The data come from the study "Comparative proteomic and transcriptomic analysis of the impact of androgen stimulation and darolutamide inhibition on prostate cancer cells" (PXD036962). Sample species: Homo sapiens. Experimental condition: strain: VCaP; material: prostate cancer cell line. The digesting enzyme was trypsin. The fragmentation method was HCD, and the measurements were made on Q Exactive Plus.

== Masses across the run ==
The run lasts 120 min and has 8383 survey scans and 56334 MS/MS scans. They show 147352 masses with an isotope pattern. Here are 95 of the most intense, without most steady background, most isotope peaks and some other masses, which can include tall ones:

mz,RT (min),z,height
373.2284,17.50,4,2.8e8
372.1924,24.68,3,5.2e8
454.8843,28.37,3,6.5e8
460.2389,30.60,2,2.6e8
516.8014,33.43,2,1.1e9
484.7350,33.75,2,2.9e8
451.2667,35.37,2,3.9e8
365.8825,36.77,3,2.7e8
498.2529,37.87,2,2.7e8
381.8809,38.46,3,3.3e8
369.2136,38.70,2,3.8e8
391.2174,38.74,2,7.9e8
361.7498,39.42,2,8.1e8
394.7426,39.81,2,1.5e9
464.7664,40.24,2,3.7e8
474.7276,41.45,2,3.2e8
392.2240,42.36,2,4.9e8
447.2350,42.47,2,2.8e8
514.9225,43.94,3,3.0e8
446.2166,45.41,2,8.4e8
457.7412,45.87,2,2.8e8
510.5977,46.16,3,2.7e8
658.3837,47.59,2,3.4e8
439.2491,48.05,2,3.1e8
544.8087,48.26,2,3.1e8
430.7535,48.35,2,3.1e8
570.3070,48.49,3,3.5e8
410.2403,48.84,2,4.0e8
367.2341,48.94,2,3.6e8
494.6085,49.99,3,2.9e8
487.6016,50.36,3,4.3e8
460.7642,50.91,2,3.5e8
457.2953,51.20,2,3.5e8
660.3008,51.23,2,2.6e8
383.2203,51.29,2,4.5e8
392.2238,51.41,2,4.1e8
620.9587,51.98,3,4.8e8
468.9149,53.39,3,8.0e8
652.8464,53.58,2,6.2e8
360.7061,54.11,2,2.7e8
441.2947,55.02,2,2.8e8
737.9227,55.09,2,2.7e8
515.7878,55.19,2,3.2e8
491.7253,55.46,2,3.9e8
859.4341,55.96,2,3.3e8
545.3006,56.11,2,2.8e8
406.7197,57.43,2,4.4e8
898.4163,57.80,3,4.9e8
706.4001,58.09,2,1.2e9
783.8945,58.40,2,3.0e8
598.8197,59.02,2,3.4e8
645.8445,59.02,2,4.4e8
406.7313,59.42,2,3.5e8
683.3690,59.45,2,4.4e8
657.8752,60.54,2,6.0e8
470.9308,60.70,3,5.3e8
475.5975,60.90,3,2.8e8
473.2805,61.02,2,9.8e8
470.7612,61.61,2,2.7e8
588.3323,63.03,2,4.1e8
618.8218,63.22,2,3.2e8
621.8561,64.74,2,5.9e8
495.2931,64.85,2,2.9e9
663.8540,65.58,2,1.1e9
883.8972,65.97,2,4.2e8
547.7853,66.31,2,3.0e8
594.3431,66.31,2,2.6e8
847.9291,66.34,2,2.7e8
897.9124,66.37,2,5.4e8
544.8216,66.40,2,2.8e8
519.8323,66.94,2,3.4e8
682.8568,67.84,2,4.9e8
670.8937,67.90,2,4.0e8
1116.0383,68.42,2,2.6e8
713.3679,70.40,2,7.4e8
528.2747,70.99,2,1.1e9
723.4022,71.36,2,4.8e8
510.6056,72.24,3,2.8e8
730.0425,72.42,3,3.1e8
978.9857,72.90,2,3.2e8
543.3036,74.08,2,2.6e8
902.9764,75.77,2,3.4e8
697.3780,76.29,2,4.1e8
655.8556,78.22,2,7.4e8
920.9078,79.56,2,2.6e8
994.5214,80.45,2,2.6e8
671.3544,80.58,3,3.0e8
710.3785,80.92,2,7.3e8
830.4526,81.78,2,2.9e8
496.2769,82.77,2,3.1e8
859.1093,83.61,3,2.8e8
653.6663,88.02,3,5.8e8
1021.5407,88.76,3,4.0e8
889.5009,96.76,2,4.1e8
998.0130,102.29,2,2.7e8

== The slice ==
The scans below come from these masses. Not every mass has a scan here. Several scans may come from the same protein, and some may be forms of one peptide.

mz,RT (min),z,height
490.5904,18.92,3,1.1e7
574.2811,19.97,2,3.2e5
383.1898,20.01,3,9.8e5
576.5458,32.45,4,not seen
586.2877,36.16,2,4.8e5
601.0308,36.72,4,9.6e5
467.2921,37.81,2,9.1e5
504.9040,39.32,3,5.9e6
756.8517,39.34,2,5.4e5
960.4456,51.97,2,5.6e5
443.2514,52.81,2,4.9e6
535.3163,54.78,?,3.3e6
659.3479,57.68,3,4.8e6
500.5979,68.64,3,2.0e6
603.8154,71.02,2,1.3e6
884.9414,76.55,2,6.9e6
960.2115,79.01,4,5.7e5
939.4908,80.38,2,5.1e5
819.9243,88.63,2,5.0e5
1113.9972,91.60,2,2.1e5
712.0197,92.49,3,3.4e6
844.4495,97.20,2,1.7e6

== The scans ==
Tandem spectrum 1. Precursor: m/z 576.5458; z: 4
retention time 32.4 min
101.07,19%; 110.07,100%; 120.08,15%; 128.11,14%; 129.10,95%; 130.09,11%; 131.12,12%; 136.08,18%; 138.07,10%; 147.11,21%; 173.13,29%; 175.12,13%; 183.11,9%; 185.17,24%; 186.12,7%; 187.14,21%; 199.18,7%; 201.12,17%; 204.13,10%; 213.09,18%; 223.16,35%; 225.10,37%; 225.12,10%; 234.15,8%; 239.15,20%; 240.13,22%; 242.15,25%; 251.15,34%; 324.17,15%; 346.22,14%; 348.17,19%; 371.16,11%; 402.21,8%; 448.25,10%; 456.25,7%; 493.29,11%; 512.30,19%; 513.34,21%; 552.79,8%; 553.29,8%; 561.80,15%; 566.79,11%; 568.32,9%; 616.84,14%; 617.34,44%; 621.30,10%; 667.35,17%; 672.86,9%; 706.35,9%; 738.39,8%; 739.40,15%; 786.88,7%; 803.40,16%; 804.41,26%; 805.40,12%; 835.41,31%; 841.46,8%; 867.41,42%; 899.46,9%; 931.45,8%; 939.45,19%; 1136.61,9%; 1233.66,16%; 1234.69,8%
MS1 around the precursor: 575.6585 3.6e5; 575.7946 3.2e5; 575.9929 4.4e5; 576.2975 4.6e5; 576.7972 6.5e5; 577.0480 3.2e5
First choice: VTLQKPGESSGEGLRPQM[+15.9949]ASSK
Conf.: low
Other candidates: none close
From: Mediator of RNA polymerase II transcription subunit 1 (MED1, Q15648), if the peptide is right
Fragment ions:
- 101.07: immonium Q
- 129.10: y1-H2O
- 130.09: y1-NH3
- 147.11: y1
- 173.13: a2
- 183.11: b2-H2O
- 201.12: b2
- 234.15: y2
- 621.30: y18+++
- 835.41: y17-CH4SO++
- 867.41: y17++
- 899.46: y18-CH4SO++
- 931.45: y18++

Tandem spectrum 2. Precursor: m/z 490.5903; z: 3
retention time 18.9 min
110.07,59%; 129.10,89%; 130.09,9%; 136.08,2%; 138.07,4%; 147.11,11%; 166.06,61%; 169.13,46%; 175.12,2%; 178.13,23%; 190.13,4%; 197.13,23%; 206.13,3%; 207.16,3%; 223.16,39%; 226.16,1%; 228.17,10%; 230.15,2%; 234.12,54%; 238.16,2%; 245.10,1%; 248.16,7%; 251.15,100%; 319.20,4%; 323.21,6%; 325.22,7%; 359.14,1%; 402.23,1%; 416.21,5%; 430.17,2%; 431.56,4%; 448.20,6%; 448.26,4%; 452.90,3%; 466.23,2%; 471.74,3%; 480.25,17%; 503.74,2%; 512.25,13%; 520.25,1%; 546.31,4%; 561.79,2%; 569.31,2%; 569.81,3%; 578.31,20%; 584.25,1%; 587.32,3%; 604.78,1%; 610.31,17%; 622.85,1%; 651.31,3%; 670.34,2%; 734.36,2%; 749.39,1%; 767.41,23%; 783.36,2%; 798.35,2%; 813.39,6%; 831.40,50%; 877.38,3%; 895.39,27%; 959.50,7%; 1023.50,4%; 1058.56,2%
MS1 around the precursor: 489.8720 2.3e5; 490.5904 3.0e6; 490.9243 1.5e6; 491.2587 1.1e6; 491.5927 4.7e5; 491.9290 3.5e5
First choice: LHPVKPM[+15.9949]NAM[+15.9949]ATK
Conf.: high
Other candidates: none close
From: Rab11 family-interacting protein 1 (RAB11FIP1, Q6WKZ4)
Fragment ions:
- 110.07: immonium H
- 129.10: y1-H2O
- 130.09: y1-NH3
- 147.11: y1
- 223.16: a2
- 230.15: y2-H2O
- 248.16: y2
- 251.15: b2
- 319.20: y3
- 325.22: internal-PVK
- 359.14: internal-PM[+15.9949]N
- 402.23: y4-CH4SO
- 416.21: y8-CH4SO++
- 448.20: y8++
- 452.90: y12+++
- 466.23: y4
- 480.25: y9-CH4SO++
- 503.74: y9-NH3++
- 512.25: y9++
- 520.25: y5-NH3
- 561.79: y10++
- 569.31: internal-PVKPM[+15.9949]
- 578.31: y11-CH4SO++
- 610.31: y11++
- 651.31: y6
- 798.35: y7
- 831.40: y8-CH4SO
- 895.39: y8
- 959.50: y9-CH4SO
- 1023.50: y9

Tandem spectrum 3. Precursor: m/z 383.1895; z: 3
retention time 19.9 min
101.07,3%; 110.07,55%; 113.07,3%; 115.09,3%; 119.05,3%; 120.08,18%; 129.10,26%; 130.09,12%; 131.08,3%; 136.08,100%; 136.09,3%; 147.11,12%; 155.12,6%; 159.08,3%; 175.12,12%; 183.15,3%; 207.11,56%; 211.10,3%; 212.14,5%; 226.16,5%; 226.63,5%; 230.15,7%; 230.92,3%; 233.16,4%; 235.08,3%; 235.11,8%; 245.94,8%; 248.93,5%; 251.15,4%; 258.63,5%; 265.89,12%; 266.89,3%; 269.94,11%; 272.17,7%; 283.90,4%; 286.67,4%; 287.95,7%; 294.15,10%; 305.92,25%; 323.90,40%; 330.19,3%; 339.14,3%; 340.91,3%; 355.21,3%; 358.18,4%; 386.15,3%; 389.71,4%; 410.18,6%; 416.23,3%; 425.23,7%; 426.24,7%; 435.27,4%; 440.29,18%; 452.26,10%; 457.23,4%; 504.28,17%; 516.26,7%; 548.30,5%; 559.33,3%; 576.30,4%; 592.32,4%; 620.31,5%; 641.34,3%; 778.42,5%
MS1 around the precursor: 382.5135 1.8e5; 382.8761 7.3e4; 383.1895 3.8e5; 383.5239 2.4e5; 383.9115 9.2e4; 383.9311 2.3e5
First choice: AYASNHPIM[+15.9949]K
Conf.: fairly high
Other candidates: none close
From: Carboxypeptidase D (CPD, O75976)
Fragment ions:
- 110.07: immonium H
- 129.10: y1-H2O
- 130.09: y1-NH3
- 131.08: internal-AS-CO
- 136.08: immonium Y
- 147.11: y1
- 159.08: internal-AS
- 207.11: a2
- 230.15: y2-CH4SO
- 235.11: b2
- 294.15: y2
- 339.14: internal-SNH
- 358.18: internal-PIM[+15.9949]
- 410.18: internal-ASNH
- 425.23: y8-CH4SO++
- 440.29: y4-CH4SO
- 457.23: y8++
- 504.28: y4
- 641.34: y5
- 778.42: y7-CH4SO

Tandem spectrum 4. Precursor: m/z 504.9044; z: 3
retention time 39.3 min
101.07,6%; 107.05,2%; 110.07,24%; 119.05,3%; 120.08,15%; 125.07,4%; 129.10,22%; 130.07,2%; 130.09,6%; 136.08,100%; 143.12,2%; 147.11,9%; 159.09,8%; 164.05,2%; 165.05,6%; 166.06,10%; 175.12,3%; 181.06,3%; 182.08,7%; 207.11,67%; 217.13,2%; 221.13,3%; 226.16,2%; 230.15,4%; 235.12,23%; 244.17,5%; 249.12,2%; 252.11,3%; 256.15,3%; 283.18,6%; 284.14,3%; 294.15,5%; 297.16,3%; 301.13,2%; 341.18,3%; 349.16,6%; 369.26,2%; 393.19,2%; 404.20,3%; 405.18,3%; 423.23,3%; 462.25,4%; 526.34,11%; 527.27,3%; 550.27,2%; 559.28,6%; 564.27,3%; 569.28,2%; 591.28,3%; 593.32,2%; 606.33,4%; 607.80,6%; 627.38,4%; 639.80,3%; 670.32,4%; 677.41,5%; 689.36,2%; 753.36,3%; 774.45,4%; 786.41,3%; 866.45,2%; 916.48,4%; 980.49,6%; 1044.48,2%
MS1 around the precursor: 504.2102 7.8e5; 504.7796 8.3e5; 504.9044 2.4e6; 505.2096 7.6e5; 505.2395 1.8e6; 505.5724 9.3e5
First choice: AYPHNLM[+15.9949]TFQM[+15.9949]K
Conf.: high
Other candidates: none close
From: Translocating chain-associated membrane protein 1 (TRAM1, Q15629)
Fragment ions:
- 101.07: immonium Q
- 110.07: immonium H
- 120.08: immonium F
- 129.10: y1-H2O
- 130.09: y1-NH3
- 136.08: immonium Y
- 147.11: y1
- 207.11: a2
- 221.13: internal-TF-CO
- 230.15: y2-CH4SO
- 235.12: internal-PH
- 249.12: internal-TF
- 252.11: internal-HN
- 294.15: y2
- 349.16: internal-PHN
- 404.20: y3-H2O
- 405.18: y3-NH3
- 462.25: internal-PHNL
- 559.28: y9-CH4SO++
- 569.28: y4
- 591.28: y9++
- 606.33: y5-CH4SO
- 607.80: y10-CH4SO++
- 639.80: y10++
- 670.32: y5
- 753.36: y6-CH4SO
- 866.45: y7-CH4SO
- 980.49: y8-CH4SO
- 1044.48: y8

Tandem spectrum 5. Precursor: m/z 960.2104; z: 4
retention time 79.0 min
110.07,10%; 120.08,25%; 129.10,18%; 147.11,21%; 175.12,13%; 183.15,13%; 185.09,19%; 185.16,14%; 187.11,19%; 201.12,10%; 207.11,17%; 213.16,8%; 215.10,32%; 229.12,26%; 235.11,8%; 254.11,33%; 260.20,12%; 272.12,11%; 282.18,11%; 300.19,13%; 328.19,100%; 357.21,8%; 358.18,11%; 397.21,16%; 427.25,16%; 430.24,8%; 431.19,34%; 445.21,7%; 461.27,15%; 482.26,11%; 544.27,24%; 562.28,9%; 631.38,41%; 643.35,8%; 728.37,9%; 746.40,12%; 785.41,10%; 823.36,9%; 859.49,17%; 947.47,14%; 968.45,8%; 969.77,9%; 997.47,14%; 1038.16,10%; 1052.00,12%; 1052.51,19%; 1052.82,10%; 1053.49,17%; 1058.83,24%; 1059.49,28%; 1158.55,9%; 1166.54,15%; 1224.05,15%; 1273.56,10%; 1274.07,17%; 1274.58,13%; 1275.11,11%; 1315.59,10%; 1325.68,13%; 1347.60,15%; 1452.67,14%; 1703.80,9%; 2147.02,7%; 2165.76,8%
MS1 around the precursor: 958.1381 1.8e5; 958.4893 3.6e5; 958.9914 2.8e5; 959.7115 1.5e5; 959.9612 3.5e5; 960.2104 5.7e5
First choice: VDLVSFPSSPIM[+15.9949]VDN[+0.9840]DSSGTSDKDHSEILDGISNIK via the M+2 peak
Conf.: low
Other candidates: VDLVSFPSSPIM[+15.9949]VDNDSSGTSDKDHSEILDGISNIK via the M+3 peak (very low)
The extra dalton could be deamidation or an isotope peak.
From: Trimethylguanosine synthase (TGS1, Q96RS0)
Fragment ions (best match):
- 110.07: immonium H
- 120.08: immonium F
- 129.10: y1-H2O
- 147.11: y1
- 185.09: internal-PS
- 185.16: internal-LV-CO
- 187.11: a2
- 201.12: internal-IS
- 207.11: internal-SF-CO
- 213.16: internal-LV
- 215.10: b2
- 229.12: internal-DL
- 235.11: internal-SF
- 254.11: internal-PSS-H2O
- 260.20: y2
- 272.12: internal-PSS
- 300.19: a3
- 328.19: b3
- 357.21: y3-NH3
- 358.18: internal-PIM[+15.9949]
- 427.25: b4
- 445.21: internal-SPIM[+15.9949]
- 461.27: y4
- 482.26: internal-PSSPI
- 631.38: y6
- 746.40: y7
- 859.49: y8
- 1052.00: y20++
- 1052.51: y20++ isotope
- 1315.59: b25-H2O++
- 1347.60: y25++
- 1452.67: y27++

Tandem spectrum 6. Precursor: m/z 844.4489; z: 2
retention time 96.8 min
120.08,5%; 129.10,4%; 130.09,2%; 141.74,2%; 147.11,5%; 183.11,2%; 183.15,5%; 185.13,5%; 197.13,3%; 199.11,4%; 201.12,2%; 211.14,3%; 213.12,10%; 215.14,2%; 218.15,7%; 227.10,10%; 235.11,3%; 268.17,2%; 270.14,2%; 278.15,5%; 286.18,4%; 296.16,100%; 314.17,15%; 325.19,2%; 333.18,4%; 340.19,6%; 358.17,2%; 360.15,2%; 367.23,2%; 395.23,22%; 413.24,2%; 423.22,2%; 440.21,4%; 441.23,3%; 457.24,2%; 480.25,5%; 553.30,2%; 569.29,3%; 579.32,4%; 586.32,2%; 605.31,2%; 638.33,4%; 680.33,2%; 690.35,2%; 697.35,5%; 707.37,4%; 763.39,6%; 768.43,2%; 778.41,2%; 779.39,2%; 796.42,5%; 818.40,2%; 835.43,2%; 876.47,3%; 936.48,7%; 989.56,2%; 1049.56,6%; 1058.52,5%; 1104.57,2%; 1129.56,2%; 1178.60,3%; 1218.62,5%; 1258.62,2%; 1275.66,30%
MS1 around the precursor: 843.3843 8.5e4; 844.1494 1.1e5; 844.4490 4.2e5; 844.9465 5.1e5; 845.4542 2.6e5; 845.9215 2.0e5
First choice: [+27.9949]-ALTVPELTQQVFDAK
Conf.: fairly high
Other candidates: none close
From: Tubulin beta chain (TUBB, P07437)
Fragment ions:
- 120.08: immonium F
- 129.10: y1-H2O
- 130.09: y1-NH3
- 147.11: y1
- 185.13: a2
- 197.13: internal-VP
- 199.11: internal-PE-CO
- 201.12: y2-NH3
- 213.12: b2
- 215.14: internal-LT
- 218.15: y2
- 227.10: internal-PE
- 286.18: a3
- 296.16: b3-H2O
- 314.17: b3
- 333.18: y3
- 340.19: internal-PEL
- 358.17: internal-TQQ
- 395.23: b4-H2O
- 413.24: b4
- 441.23: internal-PELT
- 457.24: internal-TQQV
- 480.25: y4
- 569.29: internal-PELTQ
- 579.32: y5
- 638.33: y11++
- 690.35: y6-NH3
- 697.35: internal-PELTQQ
- 707.37: y6
- 818.40: y7-NH3
- 835.43: y7
- 936.48: y8
- 1049.56: y9
- 1178.60: y10
- 1275.66: y11

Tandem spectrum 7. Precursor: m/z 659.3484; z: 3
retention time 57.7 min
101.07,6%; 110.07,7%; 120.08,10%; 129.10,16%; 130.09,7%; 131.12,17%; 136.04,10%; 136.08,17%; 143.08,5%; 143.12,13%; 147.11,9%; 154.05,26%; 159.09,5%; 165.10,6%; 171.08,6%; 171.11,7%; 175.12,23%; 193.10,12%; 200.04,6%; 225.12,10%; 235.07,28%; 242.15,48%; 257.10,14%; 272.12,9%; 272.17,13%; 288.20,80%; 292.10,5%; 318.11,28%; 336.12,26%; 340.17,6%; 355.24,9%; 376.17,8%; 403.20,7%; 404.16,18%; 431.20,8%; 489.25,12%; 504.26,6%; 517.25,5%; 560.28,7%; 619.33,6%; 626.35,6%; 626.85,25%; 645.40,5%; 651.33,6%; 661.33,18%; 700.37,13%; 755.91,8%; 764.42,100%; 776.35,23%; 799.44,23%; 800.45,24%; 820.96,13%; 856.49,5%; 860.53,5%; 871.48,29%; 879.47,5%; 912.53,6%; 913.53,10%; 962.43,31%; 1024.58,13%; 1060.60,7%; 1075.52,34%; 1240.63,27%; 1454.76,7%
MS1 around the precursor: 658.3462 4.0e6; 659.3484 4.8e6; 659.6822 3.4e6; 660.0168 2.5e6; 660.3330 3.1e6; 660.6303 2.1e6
First choice: SM[+15.9949]TLPSYRPAPLVSGDLR
Conf.: fairly high
Other candidates: none close
From: Rab11 family-interacting protein 1 (RAB11FIP1, Q6WKZ4)
Fragment ions:
- 136.08: immonium Y
- 171.08: b2-CH4SO
- 175.12: y1
- 235.07: b2
- 272.12: b3-CH4SO
- 288.20: y2
- 318.11: b3-H2O
- 336.12: b3
- 431.20: b4-H2O
- 504.26: internal-PSYR
- 755.91: y14-NH3++
- 764.42: y14++
- 820.96: y15++
- 856.49: y8
- 871.48: y16++
- 1024.58: y10

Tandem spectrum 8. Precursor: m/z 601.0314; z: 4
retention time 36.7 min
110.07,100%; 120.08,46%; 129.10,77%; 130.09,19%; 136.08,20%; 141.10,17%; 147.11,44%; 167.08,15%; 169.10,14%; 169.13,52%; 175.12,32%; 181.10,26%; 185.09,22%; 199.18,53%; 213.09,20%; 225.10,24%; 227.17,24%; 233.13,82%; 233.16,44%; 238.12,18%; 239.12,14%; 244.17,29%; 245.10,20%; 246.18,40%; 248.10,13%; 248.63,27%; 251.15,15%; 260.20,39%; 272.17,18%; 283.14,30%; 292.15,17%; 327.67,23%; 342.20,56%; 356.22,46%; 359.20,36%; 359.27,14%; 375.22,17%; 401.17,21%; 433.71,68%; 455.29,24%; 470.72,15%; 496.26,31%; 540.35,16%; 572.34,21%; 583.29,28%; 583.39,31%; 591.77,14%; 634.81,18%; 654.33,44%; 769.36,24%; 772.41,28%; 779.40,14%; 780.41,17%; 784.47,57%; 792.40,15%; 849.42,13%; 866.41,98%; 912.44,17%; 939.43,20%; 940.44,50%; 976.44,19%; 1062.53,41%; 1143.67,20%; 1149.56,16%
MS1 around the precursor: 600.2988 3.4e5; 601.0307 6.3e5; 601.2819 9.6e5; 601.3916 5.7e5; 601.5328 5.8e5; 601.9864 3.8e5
First choice: M[+15.9949]PGM[+15.9949]SPANPSLHSPVPDASHSPR
Conf.: high
Other candidates: none close
From: Mediator of RNA polymerase II transcription subunit 14 (MED14, O60244)
Fragment ions:
- 110.07: immonium H
- 175.12: y1
- 181.10: b2-CH4SO
- 238.12: b3-CH4SO
- 245.10: b2
- 248.63: y4++
- 272.17: y2
- 283.14: internal-PAN
- 292.15: y5++
- 327.67: y6++
- 359.20: y3
- 433.71: y8++
- 496.26: y4
- 583.29: y5
- 634.81: y12-H2O++
- 654.33: y6
- 769.36: y7
- 792.40: y15++
- 849.42: y16++
- 866.41: y8
- 1062.53: y10
- 1149.56: y11

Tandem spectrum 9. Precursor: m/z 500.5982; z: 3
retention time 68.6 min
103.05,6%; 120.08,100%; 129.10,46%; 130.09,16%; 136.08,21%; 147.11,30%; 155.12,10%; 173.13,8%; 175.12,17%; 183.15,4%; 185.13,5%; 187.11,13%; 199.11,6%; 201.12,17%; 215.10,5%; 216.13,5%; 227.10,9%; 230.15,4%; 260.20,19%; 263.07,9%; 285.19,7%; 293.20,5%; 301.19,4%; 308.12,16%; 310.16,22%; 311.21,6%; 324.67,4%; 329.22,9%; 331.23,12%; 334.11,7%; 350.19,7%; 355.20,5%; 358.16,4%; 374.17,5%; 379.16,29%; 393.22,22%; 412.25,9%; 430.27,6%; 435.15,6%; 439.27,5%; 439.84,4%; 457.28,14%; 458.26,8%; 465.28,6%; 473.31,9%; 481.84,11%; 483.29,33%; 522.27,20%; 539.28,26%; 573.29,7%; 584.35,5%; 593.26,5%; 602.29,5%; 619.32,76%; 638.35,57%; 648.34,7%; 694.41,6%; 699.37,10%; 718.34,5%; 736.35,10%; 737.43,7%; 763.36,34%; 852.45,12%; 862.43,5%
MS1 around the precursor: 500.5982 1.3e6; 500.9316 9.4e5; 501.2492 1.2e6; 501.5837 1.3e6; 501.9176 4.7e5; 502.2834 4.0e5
First choice: unidentified
Part of the spectrum fits: SKIEDYFPEFAR [z=3] - y1 175.12, b2 216.13, b3 329.22, y3 393.22, b4 458.26, b5 573.29, y5 619.32, b6 736.35

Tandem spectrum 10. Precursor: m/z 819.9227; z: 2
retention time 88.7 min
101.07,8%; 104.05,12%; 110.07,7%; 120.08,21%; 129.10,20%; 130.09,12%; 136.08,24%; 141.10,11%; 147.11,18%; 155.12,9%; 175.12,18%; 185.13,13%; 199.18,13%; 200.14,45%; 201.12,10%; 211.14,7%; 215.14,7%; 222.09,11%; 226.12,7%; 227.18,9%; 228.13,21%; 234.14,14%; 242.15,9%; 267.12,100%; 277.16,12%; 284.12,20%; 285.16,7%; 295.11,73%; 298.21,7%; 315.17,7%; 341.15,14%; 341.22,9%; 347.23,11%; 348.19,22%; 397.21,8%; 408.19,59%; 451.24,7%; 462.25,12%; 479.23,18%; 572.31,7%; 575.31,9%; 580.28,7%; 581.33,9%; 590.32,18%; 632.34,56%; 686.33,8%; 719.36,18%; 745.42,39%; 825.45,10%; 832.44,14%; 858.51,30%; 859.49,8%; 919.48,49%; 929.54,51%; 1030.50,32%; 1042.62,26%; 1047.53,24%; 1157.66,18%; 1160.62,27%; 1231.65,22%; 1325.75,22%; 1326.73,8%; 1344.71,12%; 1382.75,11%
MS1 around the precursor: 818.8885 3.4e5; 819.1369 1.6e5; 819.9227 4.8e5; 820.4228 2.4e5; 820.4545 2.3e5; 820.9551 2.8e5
First choice: MYLALQSLEQDLSK
Conf.: high
Other candidates: none close
From: Mediator of RNA polymerase II transcription subunit 1 (MED1, Q15648)
Fragment ions:
- 101.07: immonium Q
- 104.05: immonium M
- 129.10: y1-H2O
- 130.09: y1-NH3
- 136.08: immonium Y
- 147.11: y1
- 185.13: internal-LA
- 201.12: internal-SL
- 234.14: y2
- 242.15: internal-LQ
- 267.12: a2
- 277.16: internal-YL
- 295.11: b2
- 298.21: internal-LAL
- 347.23: y3
- 348.19: internal-YLA
- 408.19: b3
- 451.24: y8-H2O++
- 462.25: y4
- 479.23: b4
- 572.31: y5-H2O
- 590.32: y5
- 719.36: y6
- 832.44: y7
- 919.48: y8
- 1030.50: y9-NH3
- 1047.53: y9
- 1160.62: y10
- 1231.65: y11
- 1326.73: y12-H2O
- 1344.71: y12
Probable co-eluting peptide: SGLGPADLALLGLSAER [z=2] - y1 175.12, b4 315.17, y5 575.31, y6 632.34, y7 745.42, y8 858.51, y9 929.54, y10 1042.62, y11 1157.66, y13 1325.75

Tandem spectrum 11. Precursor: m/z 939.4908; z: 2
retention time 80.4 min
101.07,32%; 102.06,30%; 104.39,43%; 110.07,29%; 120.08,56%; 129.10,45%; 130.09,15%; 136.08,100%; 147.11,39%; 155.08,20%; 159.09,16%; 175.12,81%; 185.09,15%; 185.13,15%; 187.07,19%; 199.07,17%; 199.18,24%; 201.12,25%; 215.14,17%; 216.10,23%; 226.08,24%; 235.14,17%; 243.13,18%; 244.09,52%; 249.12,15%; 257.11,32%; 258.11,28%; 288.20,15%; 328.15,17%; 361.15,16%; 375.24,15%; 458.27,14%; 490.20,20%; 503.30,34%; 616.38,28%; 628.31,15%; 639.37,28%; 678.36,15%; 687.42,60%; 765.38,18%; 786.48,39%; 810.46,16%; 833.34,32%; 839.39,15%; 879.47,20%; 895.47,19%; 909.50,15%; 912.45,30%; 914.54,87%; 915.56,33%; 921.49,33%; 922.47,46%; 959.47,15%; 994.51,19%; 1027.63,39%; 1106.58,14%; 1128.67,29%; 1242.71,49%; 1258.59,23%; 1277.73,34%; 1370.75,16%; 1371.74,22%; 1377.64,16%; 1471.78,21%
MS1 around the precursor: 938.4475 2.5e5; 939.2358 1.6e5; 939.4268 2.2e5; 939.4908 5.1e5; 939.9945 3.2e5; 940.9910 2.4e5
First choice: ENYTQNTIQVAIQSLR
Conf.: high
Other candidates: none close
From: S phase cyclin A-associated protein in the endoplasmic reticulum (SCAPER, Q9BY12)
Fragment ions:
- 101.07: immonium Q
- 102.06: a1
- 136.08: immonium Y
- 175.12: y1
- 185.13: internal-AI
- 201.12: internal-SL
- 215.14: internal-TI
- 216.10: a2
- 226.08: b2-H2O
- 244.09: b2
- 288.20: y2
- 375.24: y3
- 490.20: b4-H2O
- 503.30: y4
- 616.38: y5
- 687.42: y6
- 786.48: y7
- 833.34: b7-H2O
- 914.54: y8
- 1027.63: y9
- 1128.67: y10
- 1242.71: y11

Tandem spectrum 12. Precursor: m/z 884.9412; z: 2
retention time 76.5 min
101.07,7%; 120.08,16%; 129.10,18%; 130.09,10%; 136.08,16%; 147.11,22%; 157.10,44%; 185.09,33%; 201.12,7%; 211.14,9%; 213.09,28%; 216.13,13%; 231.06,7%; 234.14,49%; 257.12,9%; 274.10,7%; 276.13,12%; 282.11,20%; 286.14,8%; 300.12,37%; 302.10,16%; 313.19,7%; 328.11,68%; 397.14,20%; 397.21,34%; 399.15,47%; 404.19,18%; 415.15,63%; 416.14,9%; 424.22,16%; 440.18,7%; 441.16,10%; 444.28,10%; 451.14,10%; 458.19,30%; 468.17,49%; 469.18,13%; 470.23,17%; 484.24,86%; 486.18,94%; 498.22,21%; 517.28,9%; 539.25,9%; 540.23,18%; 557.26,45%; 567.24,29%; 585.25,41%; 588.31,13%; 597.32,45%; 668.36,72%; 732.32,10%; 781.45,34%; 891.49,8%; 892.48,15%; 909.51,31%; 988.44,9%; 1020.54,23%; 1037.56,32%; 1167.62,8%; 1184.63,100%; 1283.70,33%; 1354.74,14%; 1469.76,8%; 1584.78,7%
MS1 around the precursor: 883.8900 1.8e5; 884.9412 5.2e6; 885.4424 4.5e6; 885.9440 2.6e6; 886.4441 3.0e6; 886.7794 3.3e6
First choice: SPDDAVFQQIALSYSK
Conf.: high
Other candidates: none close
From: Carboxypeptidase D (CPD, O75976)
Fragment ions:
- 101.07: immonium Q
- 120.08: immonium F
- 129.10: y1-H2O
- 130.09: y1-NH3
- 136.08: immonium Y
- 147.11: y1
- 157.10: a2
- 185.09: b2
- 201.12: internal-LS
- 213.09: internal-PD
- 216.13: y2-H2O
- 231.06: internal-DD
- 234.14: y2
- 257.12: internal-QQ
- 276.13: internal-FQ
- 282.11: b3-H2O
- 286.14: internal-DAV
- 300.12: b3
- 302.10: internal-DDA
- 313.19: internal-QIA
- 328.11: internal-PDD
- 397.14: b4-H2O
- 397.21: y3
- 399.15: internal-PDDA
- 404.19: internal-FQQ
- 415.15: b4
- 458.19: a5
- 468.17: b5-H2O
- 484.24: y4
- 486.18: b5
- 498.22: internal-PDDAV
- 517.28: internal-FQQI
- 557.26: a6
- 567.24: b6-H2O
- 585.25: b6
- 597.32: y5
- 668.36: y6
- 732.32: b7
- 781.45: y7
- 891.49: y8-H2O
- 892.48: y8-NH3
- 909.51: y8
- 988.44: b9
- 1020.54: y9-NH3
- 1037.56: y9
- 1184.63: y10
- 1283.70: y11
- 1354.74: y12
- 1469.76: y13
- 1584.78: y14

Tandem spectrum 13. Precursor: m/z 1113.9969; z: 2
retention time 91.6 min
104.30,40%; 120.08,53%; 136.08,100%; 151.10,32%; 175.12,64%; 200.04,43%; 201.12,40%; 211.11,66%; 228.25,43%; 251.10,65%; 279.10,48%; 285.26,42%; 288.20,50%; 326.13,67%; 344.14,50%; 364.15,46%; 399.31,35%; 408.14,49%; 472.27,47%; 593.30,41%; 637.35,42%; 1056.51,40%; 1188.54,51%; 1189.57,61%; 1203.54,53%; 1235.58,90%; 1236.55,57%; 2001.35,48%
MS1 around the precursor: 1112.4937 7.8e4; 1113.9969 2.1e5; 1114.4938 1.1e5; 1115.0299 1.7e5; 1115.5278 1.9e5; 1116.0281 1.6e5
First choice: no reliable match

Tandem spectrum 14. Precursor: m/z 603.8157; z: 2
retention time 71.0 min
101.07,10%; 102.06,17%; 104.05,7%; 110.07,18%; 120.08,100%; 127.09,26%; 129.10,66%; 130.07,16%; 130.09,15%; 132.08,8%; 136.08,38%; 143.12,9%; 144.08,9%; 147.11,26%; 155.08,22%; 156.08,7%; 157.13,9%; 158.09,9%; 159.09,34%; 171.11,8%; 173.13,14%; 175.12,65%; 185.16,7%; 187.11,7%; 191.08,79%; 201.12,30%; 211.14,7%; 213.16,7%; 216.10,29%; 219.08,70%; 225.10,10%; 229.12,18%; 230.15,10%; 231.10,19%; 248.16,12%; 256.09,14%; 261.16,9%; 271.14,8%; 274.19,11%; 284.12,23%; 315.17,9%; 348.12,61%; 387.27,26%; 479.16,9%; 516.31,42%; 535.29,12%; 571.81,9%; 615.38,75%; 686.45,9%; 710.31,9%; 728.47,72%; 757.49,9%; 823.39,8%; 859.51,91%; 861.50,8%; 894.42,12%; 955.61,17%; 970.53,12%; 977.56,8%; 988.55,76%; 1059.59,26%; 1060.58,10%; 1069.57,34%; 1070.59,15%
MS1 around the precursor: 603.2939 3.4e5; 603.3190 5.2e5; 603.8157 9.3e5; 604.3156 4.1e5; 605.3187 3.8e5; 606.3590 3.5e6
First choice: M[+15.9949]AEMLVELVR
Conf.: high
Other candidates: none close
From: MORF4 family-associated protein 1 (MRFAP1, Q9Y605)
Fragment ions:
- 102.06: immonium E
- 104.05: immonium M
- 155.08: b2-CH4SO
- 158.09: y1-NH3
- 175.12: y1
- 185.16: internal-LV-CO
- 191.08: a2
- 201.12: internal-VE-CO
- 213.16: internal-LV
- 219.08: b2
- 229.12: internal-VE
- 274.19: y2
- 284.12: b3-CH4SO
- 348.12: b3
- 387.27: y3
- 479.16: b4
- 516.31: y4
- 571.81: parent-CH4SO++
- 615.38: y5
- 728.47: y6
- 859.51: y7
- 970.53: y8-H2O
- 988.55: y8
- 1059.59: y9

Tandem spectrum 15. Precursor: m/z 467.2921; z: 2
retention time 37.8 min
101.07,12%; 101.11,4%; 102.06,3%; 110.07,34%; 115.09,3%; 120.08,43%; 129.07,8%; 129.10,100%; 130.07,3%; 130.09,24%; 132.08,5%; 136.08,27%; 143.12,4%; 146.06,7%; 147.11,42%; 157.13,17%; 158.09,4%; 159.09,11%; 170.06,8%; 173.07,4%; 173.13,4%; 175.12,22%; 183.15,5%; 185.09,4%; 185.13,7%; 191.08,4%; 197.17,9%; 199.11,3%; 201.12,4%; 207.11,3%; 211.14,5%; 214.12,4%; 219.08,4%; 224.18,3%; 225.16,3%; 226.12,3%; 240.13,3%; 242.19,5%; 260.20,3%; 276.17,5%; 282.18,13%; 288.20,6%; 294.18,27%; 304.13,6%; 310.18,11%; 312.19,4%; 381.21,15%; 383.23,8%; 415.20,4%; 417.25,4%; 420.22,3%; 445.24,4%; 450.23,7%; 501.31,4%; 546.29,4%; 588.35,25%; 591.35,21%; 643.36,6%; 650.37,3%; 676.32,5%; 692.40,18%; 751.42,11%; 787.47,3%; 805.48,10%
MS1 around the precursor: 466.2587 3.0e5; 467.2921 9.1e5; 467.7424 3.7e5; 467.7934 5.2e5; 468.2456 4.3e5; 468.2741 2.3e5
First choice: KLTPLAYK
Conf.: high
Other candidates: none close
From: Sonic hedgehog protein (SHH, Q15465)
Fragment ions:
- 101.11: a1
- 129.10: y1-H2O
- 130.09: y1-NH3
- 136.08: immonium Y
- 147.11: y1
- 224.18: b2-H2O
- 225.16: b2-NH3
- 242.19: b2
- 282.18: internal-PLA
- 310.18: y2
- 381.21: y3
- 383.23: internal-TPLA
- 445.24: internal-PLAY
- 591.35: y5
- 692.40: y6
- 787.47: b7
- 805.48: y7

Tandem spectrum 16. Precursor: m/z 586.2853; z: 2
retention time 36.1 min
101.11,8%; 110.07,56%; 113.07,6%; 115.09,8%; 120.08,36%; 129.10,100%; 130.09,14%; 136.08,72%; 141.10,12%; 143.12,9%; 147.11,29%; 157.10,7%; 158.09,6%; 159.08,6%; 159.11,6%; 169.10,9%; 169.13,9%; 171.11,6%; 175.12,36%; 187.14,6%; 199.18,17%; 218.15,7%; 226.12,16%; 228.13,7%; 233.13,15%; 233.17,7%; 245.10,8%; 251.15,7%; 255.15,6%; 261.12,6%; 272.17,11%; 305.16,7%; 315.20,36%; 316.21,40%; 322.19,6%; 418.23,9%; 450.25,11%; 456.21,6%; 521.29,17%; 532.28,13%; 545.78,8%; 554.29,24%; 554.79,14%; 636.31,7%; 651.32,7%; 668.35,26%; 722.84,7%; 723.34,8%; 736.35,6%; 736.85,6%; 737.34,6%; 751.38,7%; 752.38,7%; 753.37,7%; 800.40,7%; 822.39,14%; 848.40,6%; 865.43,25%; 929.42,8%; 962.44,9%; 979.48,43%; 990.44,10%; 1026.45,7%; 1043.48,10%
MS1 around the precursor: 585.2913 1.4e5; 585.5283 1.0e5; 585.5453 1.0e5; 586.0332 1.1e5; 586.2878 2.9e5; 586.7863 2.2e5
First choice: KNNM[+15.9949]FAQFR
Conf.: high
Other candidates: none close
From: Exocyst complex component 6B (EXOC6B, Q9Y2D4)
Fragment ions:
- 101.11: a1
- 120.08: immonium F
- 158.09: y1-NH3
- 175.12: y1
- 226.12: b2-NH3
- 305.16: y2-NH3
- 322.19: y2
- 450.25: y3
- 521.29: y4
- 651.32: y5-NH3
- 668.35: y5
- 751.38: y6-CH4SO
- 865.43: y7-CH4SO
- 929.42: y7
- 979.48: y8-CH4SO
- 1026.45: y8-NH3
- 1043.48: y8

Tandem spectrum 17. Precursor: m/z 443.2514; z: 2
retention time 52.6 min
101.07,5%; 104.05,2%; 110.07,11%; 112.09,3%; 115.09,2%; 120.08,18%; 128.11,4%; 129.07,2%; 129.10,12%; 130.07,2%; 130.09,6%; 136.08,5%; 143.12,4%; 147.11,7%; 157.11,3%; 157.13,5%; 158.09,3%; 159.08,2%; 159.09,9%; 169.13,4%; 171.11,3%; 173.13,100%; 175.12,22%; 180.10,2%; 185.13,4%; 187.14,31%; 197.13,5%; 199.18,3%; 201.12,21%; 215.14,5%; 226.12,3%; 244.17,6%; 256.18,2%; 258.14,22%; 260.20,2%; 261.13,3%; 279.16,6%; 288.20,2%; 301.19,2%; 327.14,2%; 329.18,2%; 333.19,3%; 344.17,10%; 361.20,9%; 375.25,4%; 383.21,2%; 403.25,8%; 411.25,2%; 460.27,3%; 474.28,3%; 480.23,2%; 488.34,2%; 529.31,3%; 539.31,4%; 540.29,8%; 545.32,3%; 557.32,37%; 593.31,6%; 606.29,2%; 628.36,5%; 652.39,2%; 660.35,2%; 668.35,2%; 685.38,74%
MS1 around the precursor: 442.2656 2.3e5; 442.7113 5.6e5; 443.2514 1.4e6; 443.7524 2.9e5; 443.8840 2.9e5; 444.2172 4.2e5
First choice: SLGAPVWR
Conf.: high
Other candidates: none close
From: Rab11 family-interacting protein 1 (RAB11FIP1, Q6WKZ4)
Fragment ions:
- 101.07: internal-GA-CO
- 112.09: immonium R-NH3
- 129.07: internal-GA
- 143.12: internal-LG-CO
- 157.11: y1-H2O
- 158.09: y1-NH3
- 159.09: immonium W
- 169.13: internal-PV-CO
- 171.11: internal-LG
- 173.13: a2
- 175.12: y1
- 197.13: internal-PV
- 201.12: b2
- 226.12: internal-GAP
- 258.14: b3
- 279.16: y4++
- 301.19: a4
- 329.18: b4
- 344.17: y2-NH3
- 361.20: y2
- 383.21: internal-PVW
- 460.27: y3
- 539.31: y4-H2O
- 540.29: y4-NH3
- 557.32: y4
- 628.36: y5
- 668.35: y6-NH3
- 685.38: y6

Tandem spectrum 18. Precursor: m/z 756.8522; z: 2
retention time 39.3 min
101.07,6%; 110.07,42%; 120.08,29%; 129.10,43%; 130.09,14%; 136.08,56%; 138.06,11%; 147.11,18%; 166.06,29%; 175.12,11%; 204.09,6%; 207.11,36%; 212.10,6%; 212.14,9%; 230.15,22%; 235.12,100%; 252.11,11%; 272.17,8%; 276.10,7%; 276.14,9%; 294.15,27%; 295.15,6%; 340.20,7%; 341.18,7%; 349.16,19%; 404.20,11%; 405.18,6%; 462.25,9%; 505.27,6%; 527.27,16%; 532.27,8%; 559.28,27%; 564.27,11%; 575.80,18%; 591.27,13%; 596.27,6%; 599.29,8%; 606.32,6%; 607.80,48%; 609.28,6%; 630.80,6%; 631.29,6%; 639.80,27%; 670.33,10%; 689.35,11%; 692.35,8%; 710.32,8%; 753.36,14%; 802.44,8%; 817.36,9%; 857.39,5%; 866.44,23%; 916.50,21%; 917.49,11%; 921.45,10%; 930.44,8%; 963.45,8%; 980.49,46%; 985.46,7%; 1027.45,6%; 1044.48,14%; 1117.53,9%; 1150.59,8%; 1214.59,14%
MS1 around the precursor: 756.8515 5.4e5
The same neutral mass as scan 4, at another charge and at about the same time. Shared peaks include that scan's y1, y2, y5, y8, y9++ and y10++.
First choice: AYPHNLM[+15.9949]TFQM[+15.9949]K
Conf.: high
Other candidates: none close
From: Translocating chain-associated membrane protein 1 (TRAM1, Q15629)
Fragment ions:
- 101.07: immonium Q
- 110.07: immonium H
- 120.08: immonium F
- 129.10: y1-H2O
- 130.09: y1-NH3
- 136.08: immonium Y
- 147.11: y1
- 207.11: a2
- 230.15: y2-CH4SO
- 276.14: y2-H2O
- 294.15: y2
- 349.16: internal-PHN
- 404.20: y3-H2O
- 405.18: y3-NH3
- 462.25: internal-PHNL
- 505.27: y4-CH4SO
- 559.28: y9-CH4SO++
- 591.27: y9++
- 606.32: y5-CH4SO
- 607.80: y10-CH4SO++
- 609.28: internal-PHNLM[+15.9949]
- 630.80: y10-H2O++
- 631.29: y10-NH3++
- 639.80: y10++
- 670.33: y5
- 753.36: y6-CH4SO
- 817.36: y6
- 866.44: y7-CH4SO
- 930.44: y7
- 980.49: y8-CH4SO
- 1044.48: y8
- 1214.59: y10-CH4SO

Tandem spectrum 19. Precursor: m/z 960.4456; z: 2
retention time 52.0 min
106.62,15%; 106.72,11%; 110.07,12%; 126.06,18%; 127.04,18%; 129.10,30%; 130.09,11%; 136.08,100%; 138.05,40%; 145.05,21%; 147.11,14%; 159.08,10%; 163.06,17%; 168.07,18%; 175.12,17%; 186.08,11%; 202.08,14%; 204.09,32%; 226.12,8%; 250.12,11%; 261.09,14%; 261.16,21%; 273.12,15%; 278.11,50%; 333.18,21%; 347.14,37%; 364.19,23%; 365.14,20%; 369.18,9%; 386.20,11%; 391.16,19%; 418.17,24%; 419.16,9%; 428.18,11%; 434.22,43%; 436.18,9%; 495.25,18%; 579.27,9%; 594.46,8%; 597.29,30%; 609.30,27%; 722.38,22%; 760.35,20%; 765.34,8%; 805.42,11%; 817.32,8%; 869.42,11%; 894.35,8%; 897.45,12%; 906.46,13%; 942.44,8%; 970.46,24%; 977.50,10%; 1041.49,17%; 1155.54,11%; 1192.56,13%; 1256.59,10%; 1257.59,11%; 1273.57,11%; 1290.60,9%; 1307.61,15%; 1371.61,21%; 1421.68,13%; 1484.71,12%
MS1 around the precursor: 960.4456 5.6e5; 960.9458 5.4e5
First choice: YNSALDTNATM[+15.9949]INSFNK
Conf.: high
Other candidates: none close
From: Zinc fingers and homeoboxes protein 2 (ZHX2, Q9Y6X8)
Fragment ions:
- 129.10: y1-H2O
- 130.09: y1-NH3
- 136.08: immonium Y
- 147.11: y1
- 159.08: internal-SA
- 202.08: internal-NS
- 250.12: a2
- 261.09: b2-NH3
- 261.16: y2
- 273.12: internal-NSA
- 278.11: b2
- 347.14: b3-H2O
- 365.14: b3
- 386.20: internal-NSAL
- 418.17: b4-H2O
- 419.16: b4-NH3
- 436.18: b4
- 495.25: y4
- 609.30: y5
- 722.38: y6
- 765.34: b7
- 805.42: y7-CH4SO
- 869.42: y7
- 906.46: y8-CH4SO
- 970.46: y8
- 977.50: y9-CH4SO
- 1041.49: y9
- 1155.54: y10
- 1256.59: y11
- 1257.59: y11 isotope
- 1307.61: y12-CH4SO
- 1371.61: y12
- 1484.71: y13

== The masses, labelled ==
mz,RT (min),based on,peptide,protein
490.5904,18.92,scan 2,LHPVKPM[+15.9949]NAM[+15.9949]ATK,RAB11FIP1
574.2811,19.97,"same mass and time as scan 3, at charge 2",AYASNHPIM[+15.9949]K,CPD
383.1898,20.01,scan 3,AYASNHPIM[+15.9949]K,CPD
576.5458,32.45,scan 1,VTLQKPGESSGEGLRPQM[+15.9949]ASSK (uncertain),"MED1, if the peptide is right"
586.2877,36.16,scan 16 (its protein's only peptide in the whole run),KNNM[+15.9949]FAQFR,EXOC6B (rests on one peptide)
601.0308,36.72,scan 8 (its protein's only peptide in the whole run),M[+15.9949]PGM[+15.9949]SPANPSLHSPVPDASHSPR,MED14 (rests on one peptide)
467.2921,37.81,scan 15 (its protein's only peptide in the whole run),KLTPLAYK,SHH (rests on one peptide)
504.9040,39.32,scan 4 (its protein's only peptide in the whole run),AYPHNLM[+15.9949]TFQM[+15.9949]K,TRAM1 (rests on one peptide)
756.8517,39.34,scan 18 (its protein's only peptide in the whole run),AYPHNLM[+15.9949]TFQM[+15.9949]K,TRAM1 (rests on one peptide)
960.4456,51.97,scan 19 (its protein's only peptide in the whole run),YNSALDTNATM[+15.9949]INSFNK,ZHX2 (rests on one peptide)
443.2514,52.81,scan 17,SLGAPVWR,RAB11FIP1
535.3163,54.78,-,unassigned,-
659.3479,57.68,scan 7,SM[+15.9949]TLPSYRPAPLVSGDLR,RAB11FIP1
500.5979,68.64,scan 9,unassigned,-
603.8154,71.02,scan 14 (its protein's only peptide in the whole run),M[+15.9949]AEMLVELVR,MRFAP1 (rests on one peptide)
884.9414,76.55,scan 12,SPDDAVFQQIALSYSK,CPD
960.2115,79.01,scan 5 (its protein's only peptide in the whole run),VDLVSFPSSPIM[+15.9949]VDN[+0.9840]DSSGTSDKDHSEILDGISNIK via the M+2 peak (uncertain),TGS1 (rests on one peptide)
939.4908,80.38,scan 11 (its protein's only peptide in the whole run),ENYTQNTIQVAIQSLR,SCAPER (rests on one peptide)
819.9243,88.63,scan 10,MYLALQSLEQDLSK,MED1
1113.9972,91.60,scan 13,unassigned,-
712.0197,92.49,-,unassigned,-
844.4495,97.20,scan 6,[+27.9949]-ALTVPELTQQVFDAK,TUBB

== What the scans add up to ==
- Scans 2, 7 and 17: 3 peptides of Rab11 family-interacting protein 1 (RAB11FIP1, Q6WKZ4). These scans cover residues 60-67, 392-409 and 1176-1188 of its 1283 residues.
- Scans 3 and 12: 2 peptides of Carboxypeptidase D (CPD, O75976). These scans cover residues 294-303 and 694-709 of its 1380 residues.